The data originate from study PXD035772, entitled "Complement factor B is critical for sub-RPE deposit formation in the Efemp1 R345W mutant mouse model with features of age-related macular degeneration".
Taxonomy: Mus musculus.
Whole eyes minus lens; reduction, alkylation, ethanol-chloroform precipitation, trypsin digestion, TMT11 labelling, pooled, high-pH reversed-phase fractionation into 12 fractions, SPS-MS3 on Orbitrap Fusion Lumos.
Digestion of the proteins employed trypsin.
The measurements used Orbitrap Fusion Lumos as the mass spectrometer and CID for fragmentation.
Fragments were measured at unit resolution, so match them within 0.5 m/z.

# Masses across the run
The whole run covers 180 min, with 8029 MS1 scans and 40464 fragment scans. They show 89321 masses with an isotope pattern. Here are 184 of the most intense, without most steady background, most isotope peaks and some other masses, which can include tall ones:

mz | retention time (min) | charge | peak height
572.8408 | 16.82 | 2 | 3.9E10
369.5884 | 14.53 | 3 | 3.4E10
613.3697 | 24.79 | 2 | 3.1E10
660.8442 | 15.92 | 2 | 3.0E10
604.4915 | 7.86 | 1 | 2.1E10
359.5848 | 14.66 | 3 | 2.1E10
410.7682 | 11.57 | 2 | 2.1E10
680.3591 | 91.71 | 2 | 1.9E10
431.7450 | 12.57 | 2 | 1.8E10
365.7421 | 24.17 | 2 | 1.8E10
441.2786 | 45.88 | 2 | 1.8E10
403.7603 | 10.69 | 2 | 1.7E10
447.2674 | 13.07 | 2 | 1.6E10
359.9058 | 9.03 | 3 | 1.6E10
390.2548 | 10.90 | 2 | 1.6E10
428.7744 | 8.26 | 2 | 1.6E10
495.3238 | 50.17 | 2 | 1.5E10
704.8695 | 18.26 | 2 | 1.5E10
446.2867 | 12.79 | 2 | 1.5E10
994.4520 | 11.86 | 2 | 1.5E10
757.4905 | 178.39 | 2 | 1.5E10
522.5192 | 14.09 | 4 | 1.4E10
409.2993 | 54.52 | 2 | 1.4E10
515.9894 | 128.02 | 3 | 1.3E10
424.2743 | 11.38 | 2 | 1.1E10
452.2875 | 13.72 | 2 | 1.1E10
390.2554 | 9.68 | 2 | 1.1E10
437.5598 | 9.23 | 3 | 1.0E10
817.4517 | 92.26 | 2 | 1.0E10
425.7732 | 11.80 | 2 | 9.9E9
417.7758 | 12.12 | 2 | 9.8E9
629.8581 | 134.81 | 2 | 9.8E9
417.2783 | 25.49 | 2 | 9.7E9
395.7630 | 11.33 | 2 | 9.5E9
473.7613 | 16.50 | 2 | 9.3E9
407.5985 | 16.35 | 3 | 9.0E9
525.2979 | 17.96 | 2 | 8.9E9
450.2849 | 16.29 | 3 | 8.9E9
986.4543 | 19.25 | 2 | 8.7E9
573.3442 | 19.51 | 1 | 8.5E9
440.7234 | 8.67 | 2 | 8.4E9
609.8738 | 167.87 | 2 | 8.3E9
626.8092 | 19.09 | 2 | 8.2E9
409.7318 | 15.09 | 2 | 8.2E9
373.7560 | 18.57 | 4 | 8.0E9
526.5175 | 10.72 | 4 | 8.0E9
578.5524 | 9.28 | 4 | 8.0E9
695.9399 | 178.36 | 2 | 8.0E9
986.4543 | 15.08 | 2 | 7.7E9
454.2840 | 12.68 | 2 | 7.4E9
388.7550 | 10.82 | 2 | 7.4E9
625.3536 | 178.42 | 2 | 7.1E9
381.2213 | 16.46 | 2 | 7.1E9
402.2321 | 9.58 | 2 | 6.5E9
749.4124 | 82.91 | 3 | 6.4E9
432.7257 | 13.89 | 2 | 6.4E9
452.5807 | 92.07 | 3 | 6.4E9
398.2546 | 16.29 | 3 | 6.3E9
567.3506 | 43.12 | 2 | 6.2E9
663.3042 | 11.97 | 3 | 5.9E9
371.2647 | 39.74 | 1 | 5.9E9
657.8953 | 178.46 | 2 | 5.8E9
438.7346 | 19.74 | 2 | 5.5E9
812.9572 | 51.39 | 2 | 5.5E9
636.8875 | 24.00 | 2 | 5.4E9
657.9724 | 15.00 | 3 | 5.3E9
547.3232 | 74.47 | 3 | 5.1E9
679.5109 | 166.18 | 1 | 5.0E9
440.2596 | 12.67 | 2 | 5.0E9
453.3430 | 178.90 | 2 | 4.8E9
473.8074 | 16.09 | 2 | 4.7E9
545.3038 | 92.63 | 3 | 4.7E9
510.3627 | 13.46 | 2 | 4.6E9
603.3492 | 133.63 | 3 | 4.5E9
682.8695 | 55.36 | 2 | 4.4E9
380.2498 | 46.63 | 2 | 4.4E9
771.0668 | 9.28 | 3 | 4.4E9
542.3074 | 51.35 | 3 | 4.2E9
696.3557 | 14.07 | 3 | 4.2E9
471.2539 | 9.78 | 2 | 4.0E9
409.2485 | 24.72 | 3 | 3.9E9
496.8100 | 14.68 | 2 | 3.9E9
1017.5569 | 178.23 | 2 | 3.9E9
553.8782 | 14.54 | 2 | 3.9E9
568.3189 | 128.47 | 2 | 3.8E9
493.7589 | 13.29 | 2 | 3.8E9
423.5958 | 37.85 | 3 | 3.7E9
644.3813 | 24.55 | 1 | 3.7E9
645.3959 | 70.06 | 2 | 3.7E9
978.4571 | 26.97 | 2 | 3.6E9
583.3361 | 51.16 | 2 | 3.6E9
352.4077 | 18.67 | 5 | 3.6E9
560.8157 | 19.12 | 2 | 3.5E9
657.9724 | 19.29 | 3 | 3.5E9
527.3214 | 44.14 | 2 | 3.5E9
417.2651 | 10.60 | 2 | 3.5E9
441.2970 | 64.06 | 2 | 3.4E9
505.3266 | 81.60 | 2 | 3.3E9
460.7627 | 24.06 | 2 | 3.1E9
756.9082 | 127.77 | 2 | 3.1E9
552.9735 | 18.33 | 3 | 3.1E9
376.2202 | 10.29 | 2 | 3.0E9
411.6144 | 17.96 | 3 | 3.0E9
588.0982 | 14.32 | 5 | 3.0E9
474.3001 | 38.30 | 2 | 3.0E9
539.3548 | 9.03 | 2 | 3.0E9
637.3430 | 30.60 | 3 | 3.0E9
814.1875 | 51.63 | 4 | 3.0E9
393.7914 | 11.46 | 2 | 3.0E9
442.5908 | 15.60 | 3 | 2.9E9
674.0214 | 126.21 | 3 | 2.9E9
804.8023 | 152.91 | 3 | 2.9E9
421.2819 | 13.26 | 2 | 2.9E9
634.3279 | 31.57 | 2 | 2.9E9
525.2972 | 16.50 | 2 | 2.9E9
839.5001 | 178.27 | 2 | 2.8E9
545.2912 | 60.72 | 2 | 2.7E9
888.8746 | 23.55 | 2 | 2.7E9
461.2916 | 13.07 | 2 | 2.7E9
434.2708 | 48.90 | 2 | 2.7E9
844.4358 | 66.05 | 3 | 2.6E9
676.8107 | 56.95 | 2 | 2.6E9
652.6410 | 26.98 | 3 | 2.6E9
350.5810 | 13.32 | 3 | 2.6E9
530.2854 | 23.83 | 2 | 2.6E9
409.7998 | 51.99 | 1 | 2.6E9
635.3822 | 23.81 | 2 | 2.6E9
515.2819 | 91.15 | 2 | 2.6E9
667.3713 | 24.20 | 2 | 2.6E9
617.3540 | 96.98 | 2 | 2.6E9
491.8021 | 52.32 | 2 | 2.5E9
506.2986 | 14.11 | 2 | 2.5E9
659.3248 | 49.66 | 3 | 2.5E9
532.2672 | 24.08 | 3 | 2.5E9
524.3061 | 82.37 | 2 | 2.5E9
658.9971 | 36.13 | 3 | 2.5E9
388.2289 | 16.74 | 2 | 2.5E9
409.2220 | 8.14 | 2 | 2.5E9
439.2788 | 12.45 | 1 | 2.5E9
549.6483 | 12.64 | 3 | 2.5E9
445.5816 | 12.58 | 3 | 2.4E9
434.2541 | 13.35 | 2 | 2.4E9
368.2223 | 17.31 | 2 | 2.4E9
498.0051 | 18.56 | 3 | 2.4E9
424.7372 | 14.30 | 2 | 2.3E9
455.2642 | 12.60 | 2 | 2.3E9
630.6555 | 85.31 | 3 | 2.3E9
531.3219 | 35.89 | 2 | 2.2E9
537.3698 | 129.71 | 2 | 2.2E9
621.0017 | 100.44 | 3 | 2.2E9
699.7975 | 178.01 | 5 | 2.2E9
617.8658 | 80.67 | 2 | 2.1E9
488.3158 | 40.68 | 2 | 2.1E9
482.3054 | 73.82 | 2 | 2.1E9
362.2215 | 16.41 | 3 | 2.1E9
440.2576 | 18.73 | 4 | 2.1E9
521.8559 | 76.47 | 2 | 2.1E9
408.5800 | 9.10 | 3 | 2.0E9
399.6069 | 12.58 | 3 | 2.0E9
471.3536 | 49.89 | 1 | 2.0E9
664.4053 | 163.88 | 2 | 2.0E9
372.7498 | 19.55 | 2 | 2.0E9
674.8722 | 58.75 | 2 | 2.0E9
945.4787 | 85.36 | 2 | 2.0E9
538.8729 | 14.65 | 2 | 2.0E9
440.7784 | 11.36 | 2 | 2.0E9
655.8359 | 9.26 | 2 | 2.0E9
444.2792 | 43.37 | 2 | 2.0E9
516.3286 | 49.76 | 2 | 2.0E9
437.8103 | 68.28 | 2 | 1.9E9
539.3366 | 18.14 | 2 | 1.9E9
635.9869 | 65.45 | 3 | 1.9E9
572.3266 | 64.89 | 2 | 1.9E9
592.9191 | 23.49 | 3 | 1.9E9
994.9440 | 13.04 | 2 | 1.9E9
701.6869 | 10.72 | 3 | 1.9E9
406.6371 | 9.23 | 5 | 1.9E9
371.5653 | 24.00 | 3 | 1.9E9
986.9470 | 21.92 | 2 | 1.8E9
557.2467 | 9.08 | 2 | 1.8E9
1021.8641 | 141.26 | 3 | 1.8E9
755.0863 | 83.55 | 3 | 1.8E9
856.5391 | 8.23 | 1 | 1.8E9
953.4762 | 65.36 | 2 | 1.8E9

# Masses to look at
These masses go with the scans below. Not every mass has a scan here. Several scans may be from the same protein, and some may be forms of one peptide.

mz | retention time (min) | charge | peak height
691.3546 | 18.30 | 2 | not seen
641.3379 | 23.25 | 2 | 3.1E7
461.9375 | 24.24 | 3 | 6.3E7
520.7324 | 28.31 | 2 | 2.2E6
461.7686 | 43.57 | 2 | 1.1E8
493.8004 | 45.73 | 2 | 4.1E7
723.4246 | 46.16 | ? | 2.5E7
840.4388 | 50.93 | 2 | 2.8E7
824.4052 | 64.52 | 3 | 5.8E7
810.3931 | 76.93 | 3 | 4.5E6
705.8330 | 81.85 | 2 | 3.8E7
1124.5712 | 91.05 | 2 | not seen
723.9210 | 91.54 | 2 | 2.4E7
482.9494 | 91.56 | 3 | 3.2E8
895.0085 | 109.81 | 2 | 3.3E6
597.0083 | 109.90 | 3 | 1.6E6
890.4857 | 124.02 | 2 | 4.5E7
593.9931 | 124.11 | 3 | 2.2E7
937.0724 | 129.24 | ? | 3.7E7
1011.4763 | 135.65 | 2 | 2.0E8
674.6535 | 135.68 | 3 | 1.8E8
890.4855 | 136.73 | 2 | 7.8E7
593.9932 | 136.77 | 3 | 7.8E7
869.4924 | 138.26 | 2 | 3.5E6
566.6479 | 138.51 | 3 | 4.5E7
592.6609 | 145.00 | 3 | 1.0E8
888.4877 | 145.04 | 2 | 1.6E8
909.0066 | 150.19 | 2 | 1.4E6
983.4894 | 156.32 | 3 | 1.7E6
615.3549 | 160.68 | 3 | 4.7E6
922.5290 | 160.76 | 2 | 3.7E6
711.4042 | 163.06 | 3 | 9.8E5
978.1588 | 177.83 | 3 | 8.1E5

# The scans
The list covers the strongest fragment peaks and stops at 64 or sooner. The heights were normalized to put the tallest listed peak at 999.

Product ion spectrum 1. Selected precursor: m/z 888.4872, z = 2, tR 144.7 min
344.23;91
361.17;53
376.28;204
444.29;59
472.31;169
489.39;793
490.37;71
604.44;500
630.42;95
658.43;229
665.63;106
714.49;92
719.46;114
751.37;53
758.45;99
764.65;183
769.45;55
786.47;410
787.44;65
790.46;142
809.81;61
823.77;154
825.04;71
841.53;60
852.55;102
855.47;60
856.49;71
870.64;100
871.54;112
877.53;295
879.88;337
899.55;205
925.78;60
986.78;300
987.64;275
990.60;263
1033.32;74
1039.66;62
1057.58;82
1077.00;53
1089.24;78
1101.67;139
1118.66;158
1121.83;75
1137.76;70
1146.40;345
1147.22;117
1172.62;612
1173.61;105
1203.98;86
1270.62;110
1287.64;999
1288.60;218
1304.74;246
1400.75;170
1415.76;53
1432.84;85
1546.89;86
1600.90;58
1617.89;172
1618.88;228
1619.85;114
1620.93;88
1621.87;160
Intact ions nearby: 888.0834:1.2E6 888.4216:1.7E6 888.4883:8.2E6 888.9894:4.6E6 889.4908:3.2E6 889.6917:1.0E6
Potential peptides:
  [TMT6plex]-NQWQLSADDLK[TMT6plex] (99%)
Matched peaks: 376.28 y1, 489.39 y2, 604.44 y3, 719.46 y4, 790.46 y5, 877.53 y6, 990.60 y7, 1118.66 y8, 1304.74 y9, 1432.84 y10, 344.23 b1, 472.31 b2, 658.43 b3, 786.47 b4, 899.55 b5, 1057.58 b7, 1172.62 b8, 1287.64 b9, 1400.75 b10, 1101.67 y8-NH3, 1415.76 y10-NH3, 769.45 b4-NH3, 1039.66 b7-H2O, 1270.62 b9-NH3, 444.29 a2, 630.42 a3, 758.45 a4, 871.54 a5, 879.88 parent-H2O(2+), 490.37 y2 iso1, 787.44 b4 iso1, 1173.61 b8 iso1, 1288.60 b9 iso1

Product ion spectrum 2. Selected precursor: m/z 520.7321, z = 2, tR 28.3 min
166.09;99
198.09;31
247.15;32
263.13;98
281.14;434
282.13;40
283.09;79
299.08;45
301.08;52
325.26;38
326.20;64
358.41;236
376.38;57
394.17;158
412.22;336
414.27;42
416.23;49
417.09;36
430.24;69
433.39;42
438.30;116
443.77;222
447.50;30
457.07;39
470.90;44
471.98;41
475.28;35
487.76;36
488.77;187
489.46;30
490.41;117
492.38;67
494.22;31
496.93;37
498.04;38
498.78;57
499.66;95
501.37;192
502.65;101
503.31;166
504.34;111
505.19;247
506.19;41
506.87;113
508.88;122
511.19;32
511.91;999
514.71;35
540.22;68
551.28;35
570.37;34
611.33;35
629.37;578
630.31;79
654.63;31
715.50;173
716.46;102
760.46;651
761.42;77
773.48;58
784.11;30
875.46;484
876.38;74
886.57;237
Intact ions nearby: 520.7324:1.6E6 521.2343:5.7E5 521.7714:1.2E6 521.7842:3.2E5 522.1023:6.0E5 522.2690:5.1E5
Potential peptides:
  [TMT6plex]-EAAQMDM[Oxidation] (98%)
Matched peaks: 166.09 y1, 281.14 y2, 412.22 y3, 540.22 y4, 430.24 b2, 501.37 b3, 629.37 b4, 760.46 b5, 875.46 b6, 263.13 y2-H2O, 394.17 y3-H2O, 511.91 parent-H2O(2+), 630.31 b4 iso1, 761.42 b5 iso1, 876.38 b6 iso1

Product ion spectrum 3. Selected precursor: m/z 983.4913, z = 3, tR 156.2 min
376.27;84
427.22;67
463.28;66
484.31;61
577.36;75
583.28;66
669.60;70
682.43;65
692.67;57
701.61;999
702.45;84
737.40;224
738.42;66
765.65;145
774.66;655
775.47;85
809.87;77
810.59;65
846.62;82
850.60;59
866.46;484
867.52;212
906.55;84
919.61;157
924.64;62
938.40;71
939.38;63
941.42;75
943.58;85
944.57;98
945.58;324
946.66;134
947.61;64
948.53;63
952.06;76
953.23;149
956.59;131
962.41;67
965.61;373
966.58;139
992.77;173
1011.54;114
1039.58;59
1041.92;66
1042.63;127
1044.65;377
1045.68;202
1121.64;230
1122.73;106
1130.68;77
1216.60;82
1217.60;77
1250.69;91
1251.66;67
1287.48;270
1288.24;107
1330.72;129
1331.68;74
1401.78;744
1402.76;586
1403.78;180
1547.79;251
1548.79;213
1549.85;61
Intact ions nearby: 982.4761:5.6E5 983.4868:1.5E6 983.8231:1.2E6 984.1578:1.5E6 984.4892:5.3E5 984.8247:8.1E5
Potential peptides:
  [TMT6plex]-C[Carbamidomethyl]PVM[Oxidation]LVVGDNAPAEEGVVEC[Carbamidomethyl]NSK[TMT6plex] (99%)
Matched peaks: 376.27 y1, 463.28 y2, 577.36 y3, 737.40 y4, 866.46 y5, 965.61 y6, 1121.64 y8, 1250.69 y9, 1547.79 y12, 774.66 y12(2+), 809.87 y13(2+), 924.64 y15(2+), 953.23 y16(2+), 846.62 b5, 945.58 b6, 1044.65 b7, 1216.60 b9, 1330.72 b10, 1401.78 b11, 701.61 b11(2+), 992.77 b17(2+), 1287.48 b22(2+), 765.65 y12-H2O(2+), 738.42 y4 iso1, 867.52 y5 iso1, 946.66 b6 iso1, 966.58 y6 iso1, 1045.68 b7 iso1, 1122.73 y8 iso1, 1217.60 b9 iso1, 1251.66 y9 iso1, 1331.68 b10 iso1, 1402.76 b11 iso1, 1548.79 y12 iso1

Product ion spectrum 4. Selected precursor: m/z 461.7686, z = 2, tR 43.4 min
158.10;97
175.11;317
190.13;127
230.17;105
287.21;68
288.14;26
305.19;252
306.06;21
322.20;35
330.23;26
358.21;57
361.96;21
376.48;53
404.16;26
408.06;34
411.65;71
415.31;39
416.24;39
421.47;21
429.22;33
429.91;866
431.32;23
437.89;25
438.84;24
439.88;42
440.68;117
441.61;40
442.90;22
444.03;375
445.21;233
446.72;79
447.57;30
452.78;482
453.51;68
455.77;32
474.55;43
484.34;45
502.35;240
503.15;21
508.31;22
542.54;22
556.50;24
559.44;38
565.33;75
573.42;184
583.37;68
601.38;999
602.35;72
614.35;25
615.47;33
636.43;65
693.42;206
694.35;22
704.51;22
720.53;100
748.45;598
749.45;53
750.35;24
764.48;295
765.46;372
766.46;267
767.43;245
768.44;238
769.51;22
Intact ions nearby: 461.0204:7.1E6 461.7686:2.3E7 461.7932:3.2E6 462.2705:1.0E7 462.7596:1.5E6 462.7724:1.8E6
Potential peptides:
  [TMT6plex]-GAGSVFR (99%)
Matched peaks: 175.11 y1, 322.20 y2, 508.31 y4, 565.33 y5, 636.43 y6, 287.21 b1, 358.21 b2, 415.31 b3, 502.35 b4, 601.38 b5, 748.45 b6, 158.10 y1-NH3, 305.19 y2-NH3, 484.34 b4-H2O, 583.37 b5-H2O, 330.23 a2, 573.42 a5, 452.78 parent-H2O(2+), 503.15 b4 iso1, 602.35 b5 iso1, 749.45 b6 iso1

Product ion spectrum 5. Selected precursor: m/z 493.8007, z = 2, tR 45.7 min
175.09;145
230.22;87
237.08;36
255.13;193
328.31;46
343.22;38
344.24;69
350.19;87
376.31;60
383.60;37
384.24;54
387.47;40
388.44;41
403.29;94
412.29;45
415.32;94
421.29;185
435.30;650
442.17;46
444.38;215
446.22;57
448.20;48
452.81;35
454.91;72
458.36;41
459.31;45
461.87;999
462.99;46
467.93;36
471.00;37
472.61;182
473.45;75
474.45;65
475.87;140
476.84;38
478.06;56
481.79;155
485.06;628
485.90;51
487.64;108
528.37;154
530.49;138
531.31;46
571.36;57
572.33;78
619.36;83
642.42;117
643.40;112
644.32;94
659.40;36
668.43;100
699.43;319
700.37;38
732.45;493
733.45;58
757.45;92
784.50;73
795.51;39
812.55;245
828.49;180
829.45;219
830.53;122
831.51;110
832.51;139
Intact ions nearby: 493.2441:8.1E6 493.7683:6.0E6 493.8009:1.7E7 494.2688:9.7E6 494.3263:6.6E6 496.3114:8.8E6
Potential peptides:
  [TMT6plex]-NALNGIR (98%)
Matched peaks: 175.09 y1, 459.31 y4, 230.22 y4(2+), 572.33 y5, 643.40 y6, 344.24 b1, 415.32 b2, 528.37 b3, 642.42 b4, 699.43 b5, 812.55 b6, 328.31 y3-NH3, 795.51 b6-NH3, 784.50 a6, 485.06 parent-H2O(2+), 700.37 b5 iso1

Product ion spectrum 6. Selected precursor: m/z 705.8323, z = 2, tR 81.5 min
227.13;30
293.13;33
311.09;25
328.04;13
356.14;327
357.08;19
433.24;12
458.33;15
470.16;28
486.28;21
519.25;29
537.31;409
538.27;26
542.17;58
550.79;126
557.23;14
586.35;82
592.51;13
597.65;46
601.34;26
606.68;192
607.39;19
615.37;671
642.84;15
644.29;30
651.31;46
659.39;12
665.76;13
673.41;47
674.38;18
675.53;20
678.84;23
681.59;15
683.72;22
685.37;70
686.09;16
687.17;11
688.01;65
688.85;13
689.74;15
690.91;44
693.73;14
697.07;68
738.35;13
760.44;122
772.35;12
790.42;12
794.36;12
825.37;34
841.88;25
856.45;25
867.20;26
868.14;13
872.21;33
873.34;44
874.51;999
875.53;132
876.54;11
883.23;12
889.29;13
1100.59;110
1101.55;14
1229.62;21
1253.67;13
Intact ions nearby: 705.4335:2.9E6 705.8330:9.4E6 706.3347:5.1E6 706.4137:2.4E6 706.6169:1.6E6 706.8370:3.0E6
Potential peptides:
  [TMT6plex]-DLQSSNPEEY (99%)
Matched peaks: 311.09 y2, 537.31 y4, 651.31 y5, 825.37 y7, 586.35 b3, 673.41 b4, 760.44 b5, 874.51 b6, 1100.59 b8, 1229.62 b9, 293.13 y2-H2O, 519.25 y4-H2O, 856.45 b6-H2O, 697.07 parent-H2O(2+), 538.27 y4 iso1, 674.38 b4 iso1, 875.53 b6 iso1, 1101.55 b8 iso1

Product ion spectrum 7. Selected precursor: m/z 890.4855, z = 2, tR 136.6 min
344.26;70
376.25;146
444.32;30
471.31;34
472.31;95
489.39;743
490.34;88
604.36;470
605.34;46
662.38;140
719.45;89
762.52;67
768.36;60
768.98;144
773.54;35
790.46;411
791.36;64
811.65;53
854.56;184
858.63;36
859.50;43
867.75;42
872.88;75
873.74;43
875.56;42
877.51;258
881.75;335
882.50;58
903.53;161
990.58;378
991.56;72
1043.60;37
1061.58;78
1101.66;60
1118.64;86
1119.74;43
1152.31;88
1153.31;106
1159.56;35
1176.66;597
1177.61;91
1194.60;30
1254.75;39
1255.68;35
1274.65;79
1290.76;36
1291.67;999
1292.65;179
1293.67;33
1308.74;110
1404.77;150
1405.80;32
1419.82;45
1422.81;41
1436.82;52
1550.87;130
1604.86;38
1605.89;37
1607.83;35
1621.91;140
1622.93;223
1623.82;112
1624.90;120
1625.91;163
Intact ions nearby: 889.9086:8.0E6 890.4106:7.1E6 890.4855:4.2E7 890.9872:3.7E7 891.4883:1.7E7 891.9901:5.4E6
Compared with scan 1, this peptide measures about 4.00 Da heavier. Shared peaks include scan 1's b2, y1, y2, y3, y4, y6, y7 and y8. Moved by the same mass: scan 1's b3 to 662.38, b5 to 903.53, b7 to 1061.58, b8 to 1176.66, b9 to 1291.67.
Potential peptides:
  [TMT6plex]-NQW[Trp->Kynurenin]QLSADDLK[TMT6plex] (90%)
Matched peaks: 376.25 y1, 489.39 y2, 604.36 y3, 719.45 y4, 877.51 y6, 990.58 y7, 1118.64 y8, 1308.74 y9, 1436.82 y10, 344.26 b1, 472.31 b2, 662.38 b3, 903.53 b5, 1061.58 b7, 1176.66 b8, 1291.67 b9, 1404.77 b10, 471.31 y2-H2O, 859.50 y6-H2O, 1101.66 y8-NH3, 1290.76 y9-H2O, 1419.82 y10-NH3, 1043.60 b7-H2O, 1159.56 b8-NH3, 1274.65 b9-NH3, 444.32 a2, 762.52 a4, 875.56 a5, 790.46 y5 or b4, 881.75 parent-H2O(2+), 490.34 y2 iso1, 605.34 y3 iso1, 991.56 y7 iso1, 1119.74 y8 iso1, 1177.61 b8 iso1, 1292.65 b9 iso1, 1405.80 b10 iso1

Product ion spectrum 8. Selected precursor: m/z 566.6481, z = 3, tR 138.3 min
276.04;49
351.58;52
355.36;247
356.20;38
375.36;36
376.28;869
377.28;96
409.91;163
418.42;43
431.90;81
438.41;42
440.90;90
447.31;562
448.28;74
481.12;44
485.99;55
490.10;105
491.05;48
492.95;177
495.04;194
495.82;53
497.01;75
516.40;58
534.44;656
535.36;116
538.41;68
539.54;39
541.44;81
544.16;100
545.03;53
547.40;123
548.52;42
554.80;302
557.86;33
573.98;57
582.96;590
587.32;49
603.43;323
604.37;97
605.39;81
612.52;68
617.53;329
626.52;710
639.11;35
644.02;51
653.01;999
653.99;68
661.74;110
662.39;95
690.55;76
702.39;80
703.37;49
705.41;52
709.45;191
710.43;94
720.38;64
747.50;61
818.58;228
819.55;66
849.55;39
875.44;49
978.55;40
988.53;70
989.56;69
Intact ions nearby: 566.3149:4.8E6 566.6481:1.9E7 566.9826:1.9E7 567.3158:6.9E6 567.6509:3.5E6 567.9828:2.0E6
Potential peptides:
  [TMT6plex]-LFISGAC[Carbamidomethyl]DASAK[TMT6plex] (99%)
Matched peaks: 376.28 y1, 447.31 y2, 534.44 y3, 605.39 y4, 720.38 y5, 440.90 y6(2+), 603.43 b3, 690.55 b4, 747.50 b5, 818.58 b6, 409.91 b6(2+), 978.55 b7, 490.10 b7(2+), 547.40 b8(2+), 582.96 b9(2+), 626.52 b10(2+), 661.74 b11(2+), 516.40 y3-H2O, 702.39 y5-H2O, 431.90 y6-H2O(2+), 617.53 b10-H2O(2+), 653.01 b11-H2O(2+), 377.28 y1 iso1, 448.28 y2 iso1, 535.36 y3 iso1, 604.37 b3 iso1, 819.55 b6 iso1

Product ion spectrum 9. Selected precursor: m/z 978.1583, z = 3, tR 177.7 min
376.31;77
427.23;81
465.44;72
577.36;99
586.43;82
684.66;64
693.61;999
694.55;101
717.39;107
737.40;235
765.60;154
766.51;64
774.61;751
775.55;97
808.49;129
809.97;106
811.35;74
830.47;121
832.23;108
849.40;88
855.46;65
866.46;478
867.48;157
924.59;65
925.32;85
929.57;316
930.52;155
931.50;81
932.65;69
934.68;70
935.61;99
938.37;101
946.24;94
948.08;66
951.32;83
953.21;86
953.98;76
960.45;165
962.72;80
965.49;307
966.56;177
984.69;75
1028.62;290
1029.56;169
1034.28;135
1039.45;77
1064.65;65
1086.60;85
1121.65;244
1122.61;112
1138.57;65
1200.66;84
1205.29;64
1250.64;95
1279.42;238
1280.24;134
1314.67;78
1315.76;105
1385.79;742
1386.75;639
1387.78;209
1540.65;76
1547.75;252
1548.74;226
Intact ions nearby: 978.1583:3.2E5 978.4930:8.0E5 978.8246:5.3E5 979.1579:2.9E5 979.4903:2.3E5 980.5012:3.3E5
Against scan 3, this peptide measures about 16.00 Da lighter. Shared peaks include scan 3's y6, y8, y9, y12, y12(2+), y13(2+), y15(2+) and y16(2+). Moved by the same mass: that scan's b5 to 830.47, b6 to 929.57, b7 to 1028.62, b9 to 1200.66, b10 to 1314.67.
Potential peptides:
  [TMT6plex]-C[Carbamidomethyl]PVMLVVGDNAPAEEGVVEC[Carbamidomethyl]NSK[TMT6plex] (99%)
Matched peaks: 376.31 y1, 577.36 y3, 737.40 y4, 866.46 y5, 965.49 y6, 1064.65 y7, 1121.65 y8, 1250.64 y9, 1547.75 y12, 774.61 y12(2+), 809.97 y13(2+), 924.59 y15(2+), 953.21 y16(2+), 586.43 b3, 717.39 b4, 830.47 b5, 929.57 b6, 465.44 b6(2+), 1028.62 b7, 1200.66 b9, 1314.67 b10, 1385.79 b11, 693.61 b11(2+), 984.69 b17(2+), 1034.28 b18(2+), 1279.42 b22(2+), 849.40 y5-NH3, 765.60 y12-H2O(2+), 867.48 y5 iso1, 930.52 b6 iso1, 966.56 y6 iso1, 1029.56 b7 iso1, 1122.61 y8 iso1, 1386.75 b11 iso1, 1548.74 y12 iso1

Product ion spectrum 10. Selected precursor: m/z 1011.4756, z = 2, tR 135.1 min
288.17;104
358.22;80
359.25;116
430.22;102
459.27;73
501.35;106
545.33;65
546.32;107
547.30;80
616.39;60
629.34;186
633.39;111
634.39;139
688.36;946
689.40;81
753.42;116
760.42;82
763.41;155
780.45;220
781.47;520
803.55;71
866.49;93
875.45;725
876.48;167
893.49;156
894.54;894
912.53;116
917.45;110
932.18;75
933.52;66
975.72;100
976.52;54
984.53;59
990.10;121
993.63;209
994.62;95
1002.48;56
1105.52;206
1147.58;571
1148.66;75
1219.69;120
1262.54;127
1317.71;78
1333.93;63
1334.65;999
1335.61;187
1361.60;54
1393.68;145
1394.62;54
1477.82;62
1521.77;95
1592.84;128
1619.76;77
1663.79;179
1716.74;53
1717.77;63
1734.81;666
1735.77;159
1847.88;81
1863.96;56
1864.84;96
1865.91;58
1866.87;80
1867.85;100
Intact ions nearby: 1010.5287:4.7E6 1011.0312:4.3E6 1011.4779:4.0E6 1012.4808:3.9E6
Compared with scan 2, this peptide measures about 981.49 Da heavier. The peaks in common include that scan's b2, b3, b4, b5 and b6. Moved by the same mass: scan 2's y1 to 1147.58 (y10 here), y2 to 1262.54 (y11 here), y3 to 1393.68 (y12 here), y4 to 1521.77 (y13 here).
Potential peptides:
  [TMT6plex]-EAAQMDMVNDGVEDLR (99%)
Matched peaks: 288.17 y2, 688.36 y6, 803.55 y7, 917.45 y8, 459.27 y8(2+), 1147.58 y10, 1262.54 y11, 1393.68 y12, 1521.77 y13, 1592.84 y14, 1663.79 y15, 359.25 b1, 430.22 b2, 501.35 b3, 629.34 b4, 760.42 b5, 875.45 b6, 1105.52 b8, 1219.69 b9, 1334.65 b10, 1619.76 b13, 1734.81 b14, 1847.88 b15, 1317.71 b10-NH3, 1716.74 b14-H2O, 1717.77 b14-NH3, 1002.48 parent-H2O(2+), 689.40 y6 iso1, 876.48 b6 iso1, 1148.66 y10 iso1, 1335.61 b10 iso1, 1394.62 y12 iso1, 1735.77 b14 iso1

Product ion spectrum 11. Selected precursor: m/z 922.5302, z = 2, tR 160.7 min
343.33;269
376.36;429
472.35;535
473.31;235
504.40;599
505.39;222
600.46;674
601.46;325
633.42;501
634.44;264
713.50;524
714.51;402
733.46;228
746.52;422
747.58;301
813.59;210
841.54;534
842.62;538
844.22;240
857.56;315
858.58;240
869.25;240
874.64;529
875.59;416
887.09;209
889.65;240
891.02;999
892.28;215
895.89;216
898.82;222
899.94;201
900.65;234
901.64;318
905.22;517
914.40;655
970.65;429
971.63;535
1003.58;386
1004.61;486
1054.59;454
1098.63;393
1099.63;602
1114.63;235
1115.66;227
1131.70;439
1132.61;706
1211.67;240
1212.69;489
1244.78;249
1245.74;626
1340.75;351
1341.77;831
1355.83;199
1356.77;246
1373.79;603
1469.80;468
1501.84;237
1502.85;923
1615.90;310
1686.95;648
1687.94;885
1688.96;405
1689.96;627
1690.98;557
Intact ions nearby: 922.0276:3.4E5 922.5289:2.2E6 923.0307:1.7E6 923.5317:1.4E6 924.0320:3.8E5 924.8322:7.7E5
Potential peptides:
  [TMT6plex]-IEQLQEQLEQK[TMT6plex] (99%)
Matched peaks: 376.36 y1, 504.40 y2, 633.42 y3, 746.52 y4, 874.64 y5, 1003.58 y6, 1131.70 y7, 1244.78 y8, 1501.84 y10, 343.33 b1, 472.35 b2, 600.46 b3, 713.50 b4, 841.54 b5, 970.65 b6, 1098.63 b7, 1211.67 b8, 1340.75 b9, 1114.63 y7-NH3, 1355.83 y9-NH3, 813.59 a5, 505.39 y2 iso1, 601.46 b3 iso1, 634.44 y3 iso1

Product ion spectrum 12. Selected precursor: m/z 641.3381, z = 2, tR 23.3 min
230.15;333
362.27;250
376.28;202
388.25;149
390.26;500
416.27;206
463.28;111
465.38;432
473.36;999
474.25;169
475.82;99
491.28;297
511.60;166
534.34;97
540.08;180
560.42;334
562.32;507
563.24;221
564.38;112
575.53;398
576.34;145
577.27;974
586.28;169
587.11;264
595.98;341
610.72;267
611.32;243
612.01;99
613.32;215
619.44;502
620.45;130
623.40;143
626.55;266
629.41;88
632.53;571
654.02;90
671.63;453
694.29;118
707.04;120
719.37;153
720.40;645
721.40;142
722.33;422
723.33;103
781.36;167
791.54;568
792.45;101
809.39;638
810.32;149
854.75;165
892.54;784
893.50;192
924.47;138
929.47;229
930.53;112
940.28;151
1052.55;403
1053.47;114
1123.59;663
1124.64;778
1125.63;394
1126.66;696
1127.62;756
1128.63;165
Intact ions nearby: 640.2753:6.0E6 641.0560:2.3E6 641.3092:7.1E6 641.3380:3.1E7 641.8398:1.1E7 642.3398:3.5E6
Potential peptides:
  [TMT6plex]-C[Carbamidomethyl]TAC[Carbamidomethyl]SPK[TMT6plex] (99%)
Matched peaks: 376.28 y1, 473.36 y2, 560.42 y3, 720.40 y4, 791.54 y5, 892.54 y6, 390.26 b1, 491.28 b2, 562.32 b3, 722.33 b4, 809.39 b5, 362.27 a1, 463.28 a2, 534.34 a3, 781.36 a5, 632.53 parent-H2O(2+), 474.25 y2 iso1, 563.24 b3 iso1, 721.40 y4 iso1, 723.33 b4 iso1, 792.45 y5 iso1, 810.32 b5 iso1, 893.50 y6 iso1

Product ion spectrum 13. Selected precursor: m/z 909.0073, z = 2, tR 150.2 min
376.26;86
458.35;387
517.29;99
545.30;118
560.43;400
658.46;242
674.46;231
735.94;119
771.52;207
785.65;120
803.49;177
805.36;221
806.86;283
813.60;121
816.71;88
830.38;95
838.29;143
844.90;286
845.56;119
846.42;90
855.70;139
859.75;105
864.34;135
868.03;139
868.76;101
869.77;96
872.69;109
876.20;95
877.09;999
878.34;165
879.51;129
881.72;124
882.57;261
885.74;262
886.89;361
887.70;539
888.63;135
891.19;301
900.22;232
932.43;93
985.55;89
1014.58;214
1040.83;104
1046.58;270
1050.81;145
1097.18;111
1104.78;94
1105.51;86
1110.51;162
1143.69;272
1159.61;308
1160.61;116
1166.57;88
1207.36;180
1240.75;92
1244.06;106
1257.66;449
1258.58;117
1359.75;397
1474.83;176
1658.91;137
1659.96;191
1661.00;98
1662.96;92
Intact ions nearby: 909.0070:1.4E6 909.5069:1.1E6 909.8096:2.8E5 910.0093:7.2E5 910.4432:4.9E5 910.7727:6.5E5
Potential peptides:
  [TMT6plex]-IDSLLNEENPSK[TMT6plex] (99%)
Matched peaks: 376.26 y1, 560.43 y3, 674.46 y4, 803.49 y5, 932.43 y6, 1046.58 y7, 1159.61 y8, 1359.75 y10, 1474.83 y11, 458.35 b2, 545.30 b3, 658.46 b4, 771.52 b5, 1014.58 b7, 1143.69 b8, 1257.66 b9, 1240.75 b9-NH3, 517.29 a3, 900.22 parent-H2O(2+), 1160.61 y8 iso1, 1258.58 b9 iso1

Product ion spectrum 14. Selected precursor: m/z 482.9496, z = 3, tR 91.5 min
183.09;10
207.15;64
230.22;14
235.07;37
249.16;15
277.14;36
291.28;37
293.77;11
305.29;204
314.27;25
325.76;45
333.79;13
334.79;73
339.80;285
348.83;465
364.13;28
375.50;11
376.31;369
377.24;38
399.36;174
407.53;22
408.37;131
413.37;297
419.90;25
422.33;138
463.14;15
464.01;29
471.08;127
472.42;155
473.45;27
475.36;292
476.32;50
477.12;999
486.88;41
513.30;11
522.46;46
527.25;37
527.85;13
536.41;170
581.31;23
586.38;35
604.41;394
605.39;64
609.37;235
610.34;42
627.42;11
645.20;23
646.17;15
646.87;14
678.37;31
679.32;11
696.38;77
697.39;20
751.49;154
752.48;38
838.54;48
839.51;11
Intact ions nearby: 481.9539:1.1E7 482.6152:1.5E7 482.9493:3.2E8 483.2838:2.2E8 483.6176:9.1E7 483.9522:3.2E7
Potential peptides:
  [TMT6plex]-IEHSFEVK[TMT6plex] (99%)
Matched peaks: 376.31 y1, 475.36 y2, 604.41 y3, 751.49 y4, 838.54 y5, 419.90 y5(2+), 472.42 b2, 609.37 b3, 305.29 b3(2+), 696.38 b4, 348.83 b4(2+), 422.33 b5(2+), 486.88 b6(2+), 536.41 b7(2+), 586.38 y3-H2O, 678.37 b4-H2O, 339.80 b4-H2O(2+), 413.37 b5-H2O(2+), 581.31 a3, 477.12 parent-H2O(3+), 377.24 y1 iso1, 473.45 b2 iso1, 476.32 y2 iso1, 605.39 y3 iso1, 610.34 b3 iso1, 679.32 b4-H2O iso1, 697.39 b4 iso1, 752.48 y4 iso1, 839.51 y5 iso1

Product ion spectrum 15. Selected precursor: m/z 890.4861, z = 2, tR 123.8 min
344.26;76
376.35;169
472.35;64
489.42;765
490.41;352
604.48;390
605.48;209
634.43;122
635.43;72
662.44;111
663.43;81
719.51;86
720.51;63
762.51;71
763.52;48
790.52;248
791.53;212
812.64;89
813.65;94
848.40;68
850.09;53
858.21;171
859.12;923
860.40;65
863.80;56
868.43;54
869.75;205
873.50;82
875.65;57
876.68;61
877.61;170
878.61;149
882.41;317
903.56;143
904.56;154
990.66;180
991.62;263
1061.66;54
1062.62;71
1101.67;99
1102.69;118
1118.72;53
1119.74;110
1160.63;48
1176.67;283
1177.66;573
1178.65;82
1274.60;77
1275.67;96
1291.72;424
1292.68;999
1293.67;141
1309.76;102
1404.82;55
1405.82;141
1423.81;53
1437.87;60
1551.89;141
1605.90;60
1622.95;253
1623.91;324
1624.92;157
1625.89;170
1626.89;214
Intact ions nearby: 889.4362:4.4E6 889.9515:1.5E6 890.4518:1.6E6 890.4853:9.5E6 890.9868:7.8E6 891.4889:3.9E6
Same precursor as scan 7, but 13 min earlier. Recurring here: that scan's b10, y1, y2, y3, y4, y6, y7 and y8.
Potential peptides:
  [TMT6plex]-NQW[Trp->Kynurenin]QLSADDLK[TMT6plex] (90%)
Matched peaks: 376.35 y1, 489.42 y2, 604.48 y3, 719.51 y4, 877.61 y6, 990.66 y7, 1118.72 y8, 344.26 b1, 472.35 b2, 662.44 b3, 903.56 b5, 1061.66 b7, 1176.67 b8, 1291.72 b9, 1404.82 b10, 1101.67 y8-NH3, 1274.60 b9-NH3, 634.43 a3, 762.51 a4, 875.65 a5, 790.52 b4 or y5, 882.41 parent-NH3(2+)

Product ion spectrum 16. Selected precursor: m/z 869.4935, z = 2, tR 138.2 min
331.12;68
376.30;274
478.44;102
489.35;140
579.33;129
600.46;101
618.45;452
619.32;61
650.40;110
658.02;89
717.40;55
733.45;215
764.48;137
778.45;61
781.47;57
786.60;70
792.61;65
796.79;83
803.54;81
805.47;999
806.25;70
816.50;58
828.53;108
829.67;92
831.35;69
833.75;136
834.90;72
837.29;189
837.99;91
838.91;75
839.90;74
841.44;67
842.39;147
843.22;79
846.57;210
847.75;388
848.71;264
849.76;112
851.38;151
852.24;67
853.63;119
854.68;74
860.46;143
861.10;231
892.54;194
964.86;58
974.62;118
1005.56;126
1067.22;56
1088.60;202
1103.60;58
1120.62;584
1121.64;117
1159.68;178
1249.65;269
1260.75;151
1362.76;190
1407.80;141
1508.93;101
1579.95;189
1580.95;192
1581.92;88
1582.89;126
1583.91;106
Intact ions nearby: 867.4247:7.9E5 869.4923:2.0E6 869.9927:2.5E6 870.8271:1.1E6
Potential peptides:
  [TMT6plex]-TFTANQIDEIK[TMT6plex] (99%)
Matched peaks: 376.30 y1, 489.35 y2, 618.45 y3, 733.45 y4, 846.57 y5, 974.62 y6, 1088.60 y7, 1159.68 y8, 1260.75 y9, 1407.80 y10, 331.12 b1, 478.44 b2, 579.33 b3, 650.40 b4, 764.48 b5, 892.54 b6, 1005.56 b7, 1120.62 b8, 1249.65 b9, 1362.76 b10, 600.46 y3-H2O, 828.53 y5-H2O, 1103.60 b8-NH3, 860.46 parent-H2O(2+), 619.32 y3 iso1, 1121.64 b8 iso1

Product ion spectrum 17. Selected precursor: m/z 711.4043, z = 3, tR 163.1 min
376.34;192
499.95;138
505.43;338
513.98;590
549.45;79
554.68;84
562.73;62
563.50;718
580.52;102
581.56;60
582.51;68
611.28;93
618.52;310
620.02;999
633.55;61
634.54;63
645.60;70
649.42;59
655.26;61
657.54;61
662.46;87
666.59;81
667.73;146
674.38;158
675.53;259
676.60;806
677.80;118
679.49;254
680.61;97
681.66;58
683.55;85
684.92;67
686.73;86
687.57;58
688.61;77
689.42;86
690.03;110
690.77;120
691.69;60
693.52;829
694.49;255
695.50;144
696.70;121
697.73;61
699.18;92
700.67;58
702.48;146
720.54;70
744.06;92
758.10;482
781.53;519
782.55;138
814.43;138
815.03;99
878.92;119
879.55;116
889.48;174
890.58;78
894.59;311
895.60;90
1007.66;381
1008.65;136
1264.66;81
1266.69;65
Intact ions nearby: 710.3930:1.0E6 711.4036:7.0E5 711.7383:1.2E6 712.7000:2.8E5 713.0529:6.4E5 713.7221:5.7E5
Potential peptides:
  [TMT6plex]-TEVN[Deamidated]TNHVLIYIEK[TMT6plex] (90%)
Matched peaks: 376.34 y1, 505.43 y2, 618.52 y3, 781.53 y4, 894.59 y5, 1007.66 y6, 679.49 y9(2+), 674.38 b4, 889.48 b6, 513.98 b7(2+), 563.50 b8(2+), 620.02 b9(2+), 676.60 b10(2+), 758.10 b11(2+), 814.43 b12(2+), 878.92 b13(2+), 782.55 y4 iso1, 890.58 b6 iso1, 895.60 y5 iso1, 1008.65 y6 iso1

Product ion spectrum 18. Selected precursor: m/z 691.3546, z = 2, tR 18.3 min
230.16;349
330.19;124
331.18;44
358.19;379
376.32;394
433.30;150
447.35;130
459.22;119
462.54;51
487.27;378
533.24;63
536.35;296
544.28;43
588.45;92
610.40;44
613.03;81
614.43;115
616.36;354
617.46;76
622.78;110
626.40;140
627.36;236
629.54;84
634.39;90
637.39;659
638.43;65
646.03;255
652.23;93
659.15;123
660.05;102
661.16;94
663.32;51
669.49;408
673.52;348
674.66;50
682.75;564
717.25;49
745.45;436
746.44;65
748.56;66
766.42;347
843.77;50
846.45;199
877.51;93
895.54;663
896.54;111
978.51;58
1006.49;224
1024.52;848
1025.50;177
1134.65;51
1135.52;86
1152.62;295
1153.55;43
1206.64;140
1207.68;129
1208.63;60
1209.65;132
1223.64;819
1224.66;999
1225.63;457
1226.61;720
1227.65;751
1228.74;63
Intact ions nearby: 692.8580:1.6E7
Potential peptides:
  [TMT6plex]-QEEETC[Carbamidomethyl]K[TMT6plex] (99%)
Matched peaks: 376.32 y1, 536.35 y2, 637.39 y3, 766.42 y4, 895.54 y5, 1024.52 y6, 358.19 b1, 487.27 b2, 616.36 b3, 745.45 b4, 846.45 b5, 1006.49 b6, 748.56 y4-H2O, 877.51 y5-H2O, 330.19 a1, 459.22 a2, 588.45 a3, 978.51 a6, 682.75 parent-H2O(2+), 617.46 b3 iso1, 638.43 y3 iso1, 746.44 b4 iso1, 896.54 y5 iso1, 1025.50 y6 iso1

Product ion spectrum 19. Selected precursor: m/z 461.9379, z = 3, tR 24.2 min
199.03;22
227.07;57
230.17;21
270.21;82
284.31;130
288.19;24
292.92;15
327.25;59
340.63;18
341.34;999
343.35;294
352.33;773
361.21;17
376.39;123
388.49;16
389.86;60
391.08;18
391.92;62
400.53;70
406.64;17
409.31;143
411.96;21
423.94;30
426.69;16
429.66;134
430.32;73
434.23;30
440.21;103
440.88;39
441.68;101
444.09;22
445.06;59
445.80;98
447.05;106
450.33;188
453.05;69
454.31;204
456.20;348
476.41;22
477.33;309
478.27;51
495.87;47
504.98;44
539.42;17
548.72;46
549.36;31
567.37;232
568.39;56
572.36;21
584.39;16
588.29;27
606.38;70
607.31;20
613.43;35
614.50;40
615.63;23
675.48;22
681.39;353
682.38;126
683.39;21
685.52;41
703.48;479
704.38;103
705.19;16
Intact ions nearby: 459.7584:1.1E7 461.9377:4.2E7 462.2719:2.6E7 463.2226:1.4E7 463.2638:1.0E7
Potential peptides:
  [TMT6plex]-ISHNPETK[TMT6plex] (99%)
Matched peaks: 376.39 y1, 477.33 y2, 606.38 y3, 703.48 y4, 352.33 y4(2+), 409.31 y5(2+), 430.32 b2, 567.37 b3, 284.31 b3(2+), 681.39 b4, 341.34 b4(2+), 389.86 b5(2+), 454.31 b6(2+), 549.36 b3-H2O, 343.35 b1 or y4-H2O(2+), 456.20 parent-H2O(3+), 478.27 y2 iso1, 568.39 b3 iso1, 607.31 y3 iso1, 682.38 b4 iso1, 704.38 y4 iso1

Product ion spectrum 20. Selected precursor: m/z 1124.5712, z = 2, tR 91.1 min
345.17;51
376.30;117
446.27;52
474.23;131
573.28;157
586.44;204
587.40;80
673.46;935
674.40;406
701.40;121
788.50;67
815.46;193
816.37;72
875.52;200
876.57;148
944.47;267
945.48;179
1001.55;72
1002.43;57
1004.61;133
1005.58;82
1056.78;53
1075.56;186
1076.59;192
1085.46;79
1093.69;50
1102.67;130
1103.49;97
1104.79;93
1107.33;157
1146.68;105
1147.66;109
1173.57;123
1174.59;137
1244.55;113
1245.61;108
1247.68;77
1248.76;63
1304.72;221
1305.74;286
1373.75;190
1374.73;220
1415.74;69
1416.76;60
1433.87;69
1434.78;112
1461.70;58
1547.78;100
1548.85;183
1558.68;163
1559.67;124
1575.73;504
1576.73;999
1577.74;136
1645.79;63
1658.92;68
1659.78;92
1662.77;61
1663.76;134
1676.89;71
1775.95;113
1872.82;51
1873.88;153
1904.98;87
Potential peptides:
  [TMT6plex]-DEVQNEGTAAESDSPLK[TMT6plex] (99%)
Matched peaks: 376.30 y1, 586.44 y3, 673.46 y4, 788.50 y5, 875.52 y6, 1004.61 y7, 1075.56 y8, 1146.68 y9, 1247.68 y10, 1304.72 y11, 1433.87 y12, 1547.78 y13, 345.17 b1, 474.23 b2, 573.28 b3, 701.40 b4, 815.46 b5, 944.47 b6, 1001.55 b7, 1102.67 b8, 1173.57 b9, 1244.55 b10, 1373.75 b11, 1575.73 b13, 1662.77 b14, 1872.82 b16, 1415.74 y12-H2O, 1658.92 y14-NH3, 1085.46 b8-NH3, 1558.68 b13-NH3, 1645.79 b14-NH3, 446.27 a2, 587.40 y3 iso1, 674.40 y4 iso1, 816.37 b5 iso1, 945.48 b6 iso1, 1002.43 b7 iso1, 1005.58 y7 iso1, 1103.49 b8 iso1, 1245.61 b10 iso1, 1248.76 y10 iso1, 1559.67 b13-NH3 iso1

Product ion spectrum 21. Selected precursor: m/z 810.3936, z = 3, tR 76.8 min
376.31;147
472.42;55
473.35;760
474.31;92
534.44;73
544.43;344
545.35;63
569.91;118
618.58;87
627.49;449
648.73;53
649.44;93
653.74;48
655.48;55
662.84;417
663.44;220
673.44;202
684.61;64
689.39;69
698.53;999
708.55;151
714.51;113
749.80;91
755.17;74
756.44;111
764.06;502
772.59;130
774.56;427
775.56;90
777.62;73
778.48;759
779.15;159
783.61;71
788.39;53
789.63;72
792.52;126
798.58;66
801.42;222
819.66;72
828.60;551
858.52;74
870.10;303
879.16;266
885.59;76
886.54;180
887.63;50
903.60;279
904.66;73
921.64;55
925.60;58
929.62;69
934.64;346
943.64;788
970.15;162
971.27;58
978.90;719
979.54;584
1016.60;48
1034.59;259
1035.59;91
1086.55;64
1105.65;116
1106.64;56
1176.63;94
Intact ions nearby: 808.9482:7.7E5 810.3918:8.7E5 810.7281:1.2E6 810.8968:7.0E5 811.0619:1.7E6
Potential peptides:
  [TMT6plex]-QNLEGDHN[Deamidated]DAAMETEAPK[TMT6plex] (90%)
Matched peaks: 376.31 y1, 473.35 y2, 544.43 y3, 673.44 y4, 774.56 y5, 903.60 y6, 1034.59 y7, 1105.65 y8, 1176.63 y9, 772.59 y12(2+), 979.54 y16(2+), 472.42 b2, 714.51 b4, 886.54 b6, 569.91 b8(2+), 627.49 b9(2+), 662.84 b10(2+), 698.53 b11(2+), 764.06 b12(2+), 828.60 b13(2+), 879.16 b14(2+), 943.64 b15(2+), 978.90 b16(2+), 655.48 y4-H2O, 756.44 y5-H2O, 885.59 y6-H2O, 1016.60 y7-H2O, 689.39 b11-H2O(2+), 870.10 b14-H2O(2+), 934.64 b15-H2O(2+), 970.15 b16-H2O(2+), 474.31 y2 iso1, 545.35 y3 iso1, 775.56 y5 iso1, 887.63 b6 iso1, 904.66 y6 iso1, 1035.59 y7 iso1, 1106.64 y8 iso1

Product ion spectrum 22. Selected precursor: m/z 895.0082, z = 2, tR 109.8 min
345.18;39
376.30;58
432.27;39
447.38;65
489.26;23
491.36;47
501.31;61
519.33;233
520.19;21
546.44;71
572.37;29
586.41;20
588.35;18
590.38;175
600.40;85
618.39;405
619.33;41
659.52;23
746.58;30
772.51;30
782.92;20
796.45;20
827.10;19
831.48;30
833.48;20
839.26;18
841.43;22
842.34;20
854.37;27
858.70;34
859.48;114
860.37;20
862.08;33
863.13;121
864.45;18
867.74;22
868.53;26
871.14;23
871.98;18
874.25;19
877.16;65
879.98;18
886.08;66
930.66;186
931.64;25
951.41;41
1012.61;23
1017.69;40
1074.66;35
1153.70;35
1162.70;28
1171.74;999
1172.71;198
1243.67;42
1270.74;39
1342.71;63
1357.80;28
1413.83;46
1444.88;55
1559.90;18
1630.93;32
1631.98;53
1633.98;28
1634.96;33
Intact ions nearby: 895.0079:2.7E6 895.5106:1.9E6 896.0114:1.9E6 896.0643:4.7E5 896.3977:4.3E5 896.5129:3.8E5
Potential peptides:
  [TMT6plex]-DSSVPGSPSSIVAK[TMT6plex] (99%)
Matched peaks: 376.30 y1, 447.38 y2, 546.44 y3, 659.52 y4, 746.58 y5, 833.48 y6, 930.66 y7, 1017.69 y8, 1074.66 y9, 1171.74 y10, 586.41 y10(2+), 1270.74 y11, 1357.80 y12, 1444.88 y13, 345.18 b1, 432.27 b2, 519.33 b3, 618.39 b4, 772.51 b6, 859.48 b7, 1243.67 b11, 1342.71 b12, 1413.83 b13, 1153.70 y10-H2O, 501.31 b3-H2O, 600.40 b4-H2O, 841.43 b7-H2O, 491.36 a3, 590.38 a4, 831.48 a7, 886.08 parent-H2O(2+), 520.19 b3 iso1, 619.33 b4 iso1, 860.37 b7 iso1, 931.64 y7 iso1, 1172.71 y10 iso1

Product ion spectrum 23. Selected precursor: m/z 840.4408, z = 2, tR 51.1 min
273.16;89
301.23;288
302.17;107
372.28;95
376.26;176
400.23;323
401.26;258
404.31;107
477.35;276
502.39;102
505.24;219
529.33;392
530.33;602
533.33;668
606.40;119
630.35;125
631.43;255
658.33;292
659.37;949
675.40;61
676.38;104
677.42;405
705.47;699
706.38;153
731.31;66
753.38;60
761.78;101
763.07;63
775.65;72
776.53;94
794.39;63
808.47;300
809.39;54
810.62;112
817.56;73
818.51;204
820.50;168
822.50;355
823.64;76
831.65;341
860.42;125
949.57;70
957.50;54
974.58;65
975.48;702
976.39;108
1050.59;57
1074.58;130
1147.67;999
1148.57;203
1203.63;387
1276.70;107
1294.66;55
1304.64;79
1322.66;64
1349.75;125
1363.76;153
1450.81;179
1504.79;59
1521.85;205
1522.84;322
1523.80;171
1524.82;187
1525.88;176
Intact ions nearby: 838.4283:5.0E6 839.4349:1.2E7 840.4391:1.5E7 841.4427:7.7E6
Potential peptides:
  [TMT6plex]-SSEPTEDVETK[TMT6plex] (99%)
Matched peaks: 477.35 y2, 606.40 y3, 705.47 y4, 820.50 y5, 949.57 y6, 1050.59 y7, 1147.67 y8, 1276.70 y9, 1363.76 y10, 404.31 b2, 533.33 b3, 630.35 b4, 731.31 b5, 860.42 b6, 975.48 b7, 1074.58 b8, 1203.63 b9, 1304.64 b10, 957.50 b7-H2O, 505.24 a3, 376.26 y1 or a2, 831.65 parent-H2O(2+), 706.38 y4 iso1, 976.39 b7 iso1, 1148.57 y8 iso1

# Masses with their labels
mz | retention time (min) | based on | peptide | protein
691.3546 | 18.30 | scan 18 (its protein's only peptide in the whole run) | [TMT6plex]-QEEETC[Carbamidomethyl]K[TMT6plex] | Rsf1 (rests on one peptide)
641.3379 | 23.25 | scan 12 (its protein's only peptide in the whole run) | [TMT6plex]-C[Carbamidomethyl]TAC[Carbamidomethyl]SPK[TMT6plex] | Atg7 (rests on one peptide)
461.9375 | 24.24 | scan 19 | [TMT6plex]-ISHNPETK[TMT6plex] | Rpl8
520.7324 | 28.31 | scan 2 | [TMT6plex]-EAAQMDM[Oxidation] | Gstp1
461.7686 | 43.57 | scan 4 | [TMT6plex]-GAGSVFR | Rpl8
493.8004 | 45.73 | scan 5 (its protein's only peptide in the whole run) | [TMT6plex]-NALNGIR | Rbpms (or a close relative) (rests on one peptide)
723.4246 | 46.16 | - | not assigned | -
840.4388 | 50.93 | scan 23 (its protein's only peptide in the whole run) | [TMT6plex]-SSEPTEDVETK[TMT6plex] | Tgoln1 (or a close relative) (rests on one peptide)
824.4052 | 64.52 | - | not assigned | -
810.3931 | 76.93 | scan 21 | [TMT6plex]-QNLEGDHN[Deamidated]DAAMETEAPK[TMT6plex] | Hspa4l
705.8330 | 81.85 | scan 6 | [TMT6plex]-DLQSSNPEEY | Mybpc1
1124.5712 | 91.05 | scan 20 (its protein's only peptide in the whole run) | [TMT6plex]-DEVQNEGTAAESDSPLK[TMT6plex] | Ccar2 (rests on one peptide)
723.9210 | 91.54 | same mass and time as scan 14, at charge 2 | [TMT6plex]-IEHSFEVK[TMT6plex] | Pzp
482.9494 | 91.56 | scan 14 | [TMT6plex]-IEHSFEVK[TMT6plex] | Pzp
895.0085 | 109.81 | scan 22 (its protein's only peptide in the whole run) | [TMT6plex]-DSSVPGSPSSIVAK[TMT6plex] | Dmtn (rests on one peptide)
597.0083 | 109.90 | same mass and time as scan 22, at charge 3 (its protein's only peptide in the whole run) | [TMT6plex]-DSSVPGSPSSIVAK[TMT6plex] | Dmtn (rests on one peptide)
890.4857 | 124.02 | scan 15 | [TMT6plex]-NQW[Trp->Kynurenin]QLSADDLK[TMT6plex] | Cnp
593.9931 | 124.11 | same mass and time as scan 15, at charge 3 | [TMT6plex]-NQW[Trp->Kynurenin]QLSADDLK[TMT6plex] | Cnp
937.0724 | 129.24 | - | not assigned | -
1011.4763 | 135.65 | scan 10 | [TMT6plex]-EAAQMDMVNDGVEDLR | Gstp1
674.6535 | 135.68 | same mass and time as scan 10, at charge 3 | [TMT6plex]-EAAQMDMVNDGVEDLR | Gstp1
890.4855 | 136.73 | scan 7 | [TMT6plex]-NQW[Trp->Kynurenin]QLSADDLK[TMT6plex] | Cnp
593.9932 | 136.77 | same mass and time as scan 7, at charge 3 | [TMT6plex]-NQW[Trp->Kynurenin]QLSADDLK[TMT6plex] | Cnp
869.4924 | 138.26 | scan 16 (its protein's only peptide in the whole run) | [TMT6plex]-TFTANQIDEIK[TMT6plex] | Actr6 (rests on one peptide)
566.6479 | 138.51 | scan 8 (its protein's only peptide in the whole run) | [TMT6plex]-LFISGAC[Carbamidomethyl]DASAK[TMT6plex] | Gnb3 (rests on one peptide)
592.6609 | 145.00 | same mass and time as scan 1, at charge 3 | [TMT6plex]-NQWQLSADDLK[TMT6plex] | Cnp
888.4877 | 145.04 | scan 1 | [TMT6plex]-NQWQLSADDLK[TMT6plex] | Cnp
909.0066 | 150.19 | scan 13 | [TMT6plex]-IDSLLNEENPSK[TMT6plex] | Lpl
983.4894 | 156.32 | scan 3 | [TMT6plex]-C[Carbamidomethyl]PVM[Oxidation]LVVGDNAPAEEGVVEC[Carbamidomethyl]NSK[TMT6plex] | Ndrg4
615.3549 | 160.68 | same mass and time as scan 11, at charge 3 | [TMT6plex]-IEQLQEQLEQK[TMT6plex] | Hook1
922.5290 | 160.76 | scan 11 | [TMT6plex]-IEQLQEQLEQK[TMT6plex] | Hook1
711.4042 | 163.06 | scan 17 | [TMT6plex]-TEVN[Deamidated]TNHVLIYIEK[TMT6plex] | Pzp
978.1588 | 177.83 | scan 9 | [TMT6plex]-C[Carbamidomethyl]PVMLVVGDNAPAEEGVVEC[Carbamidomethyl]NSK[TMT6plex] | Ndrg4

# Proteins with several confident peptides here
- Scans 2 and 10: 2 peptides of Glutathione S-transferase P 1 (Gstp1, P19157). These scans cover residues 86-101 of its 210 residues.
- Scans 4 and 19: 2 peptides of Large ribosomal subunit protein uL2 (Rpl8, P62918). These scans cover residues 11-17 and 137-144 of its 257 residues.
- Scans 14 and 17: 2 peptides of Pregnancy zone protein (Pzp, Q61838). These scans cover residues 213-220 and 1427-1440 of its 1495 residues.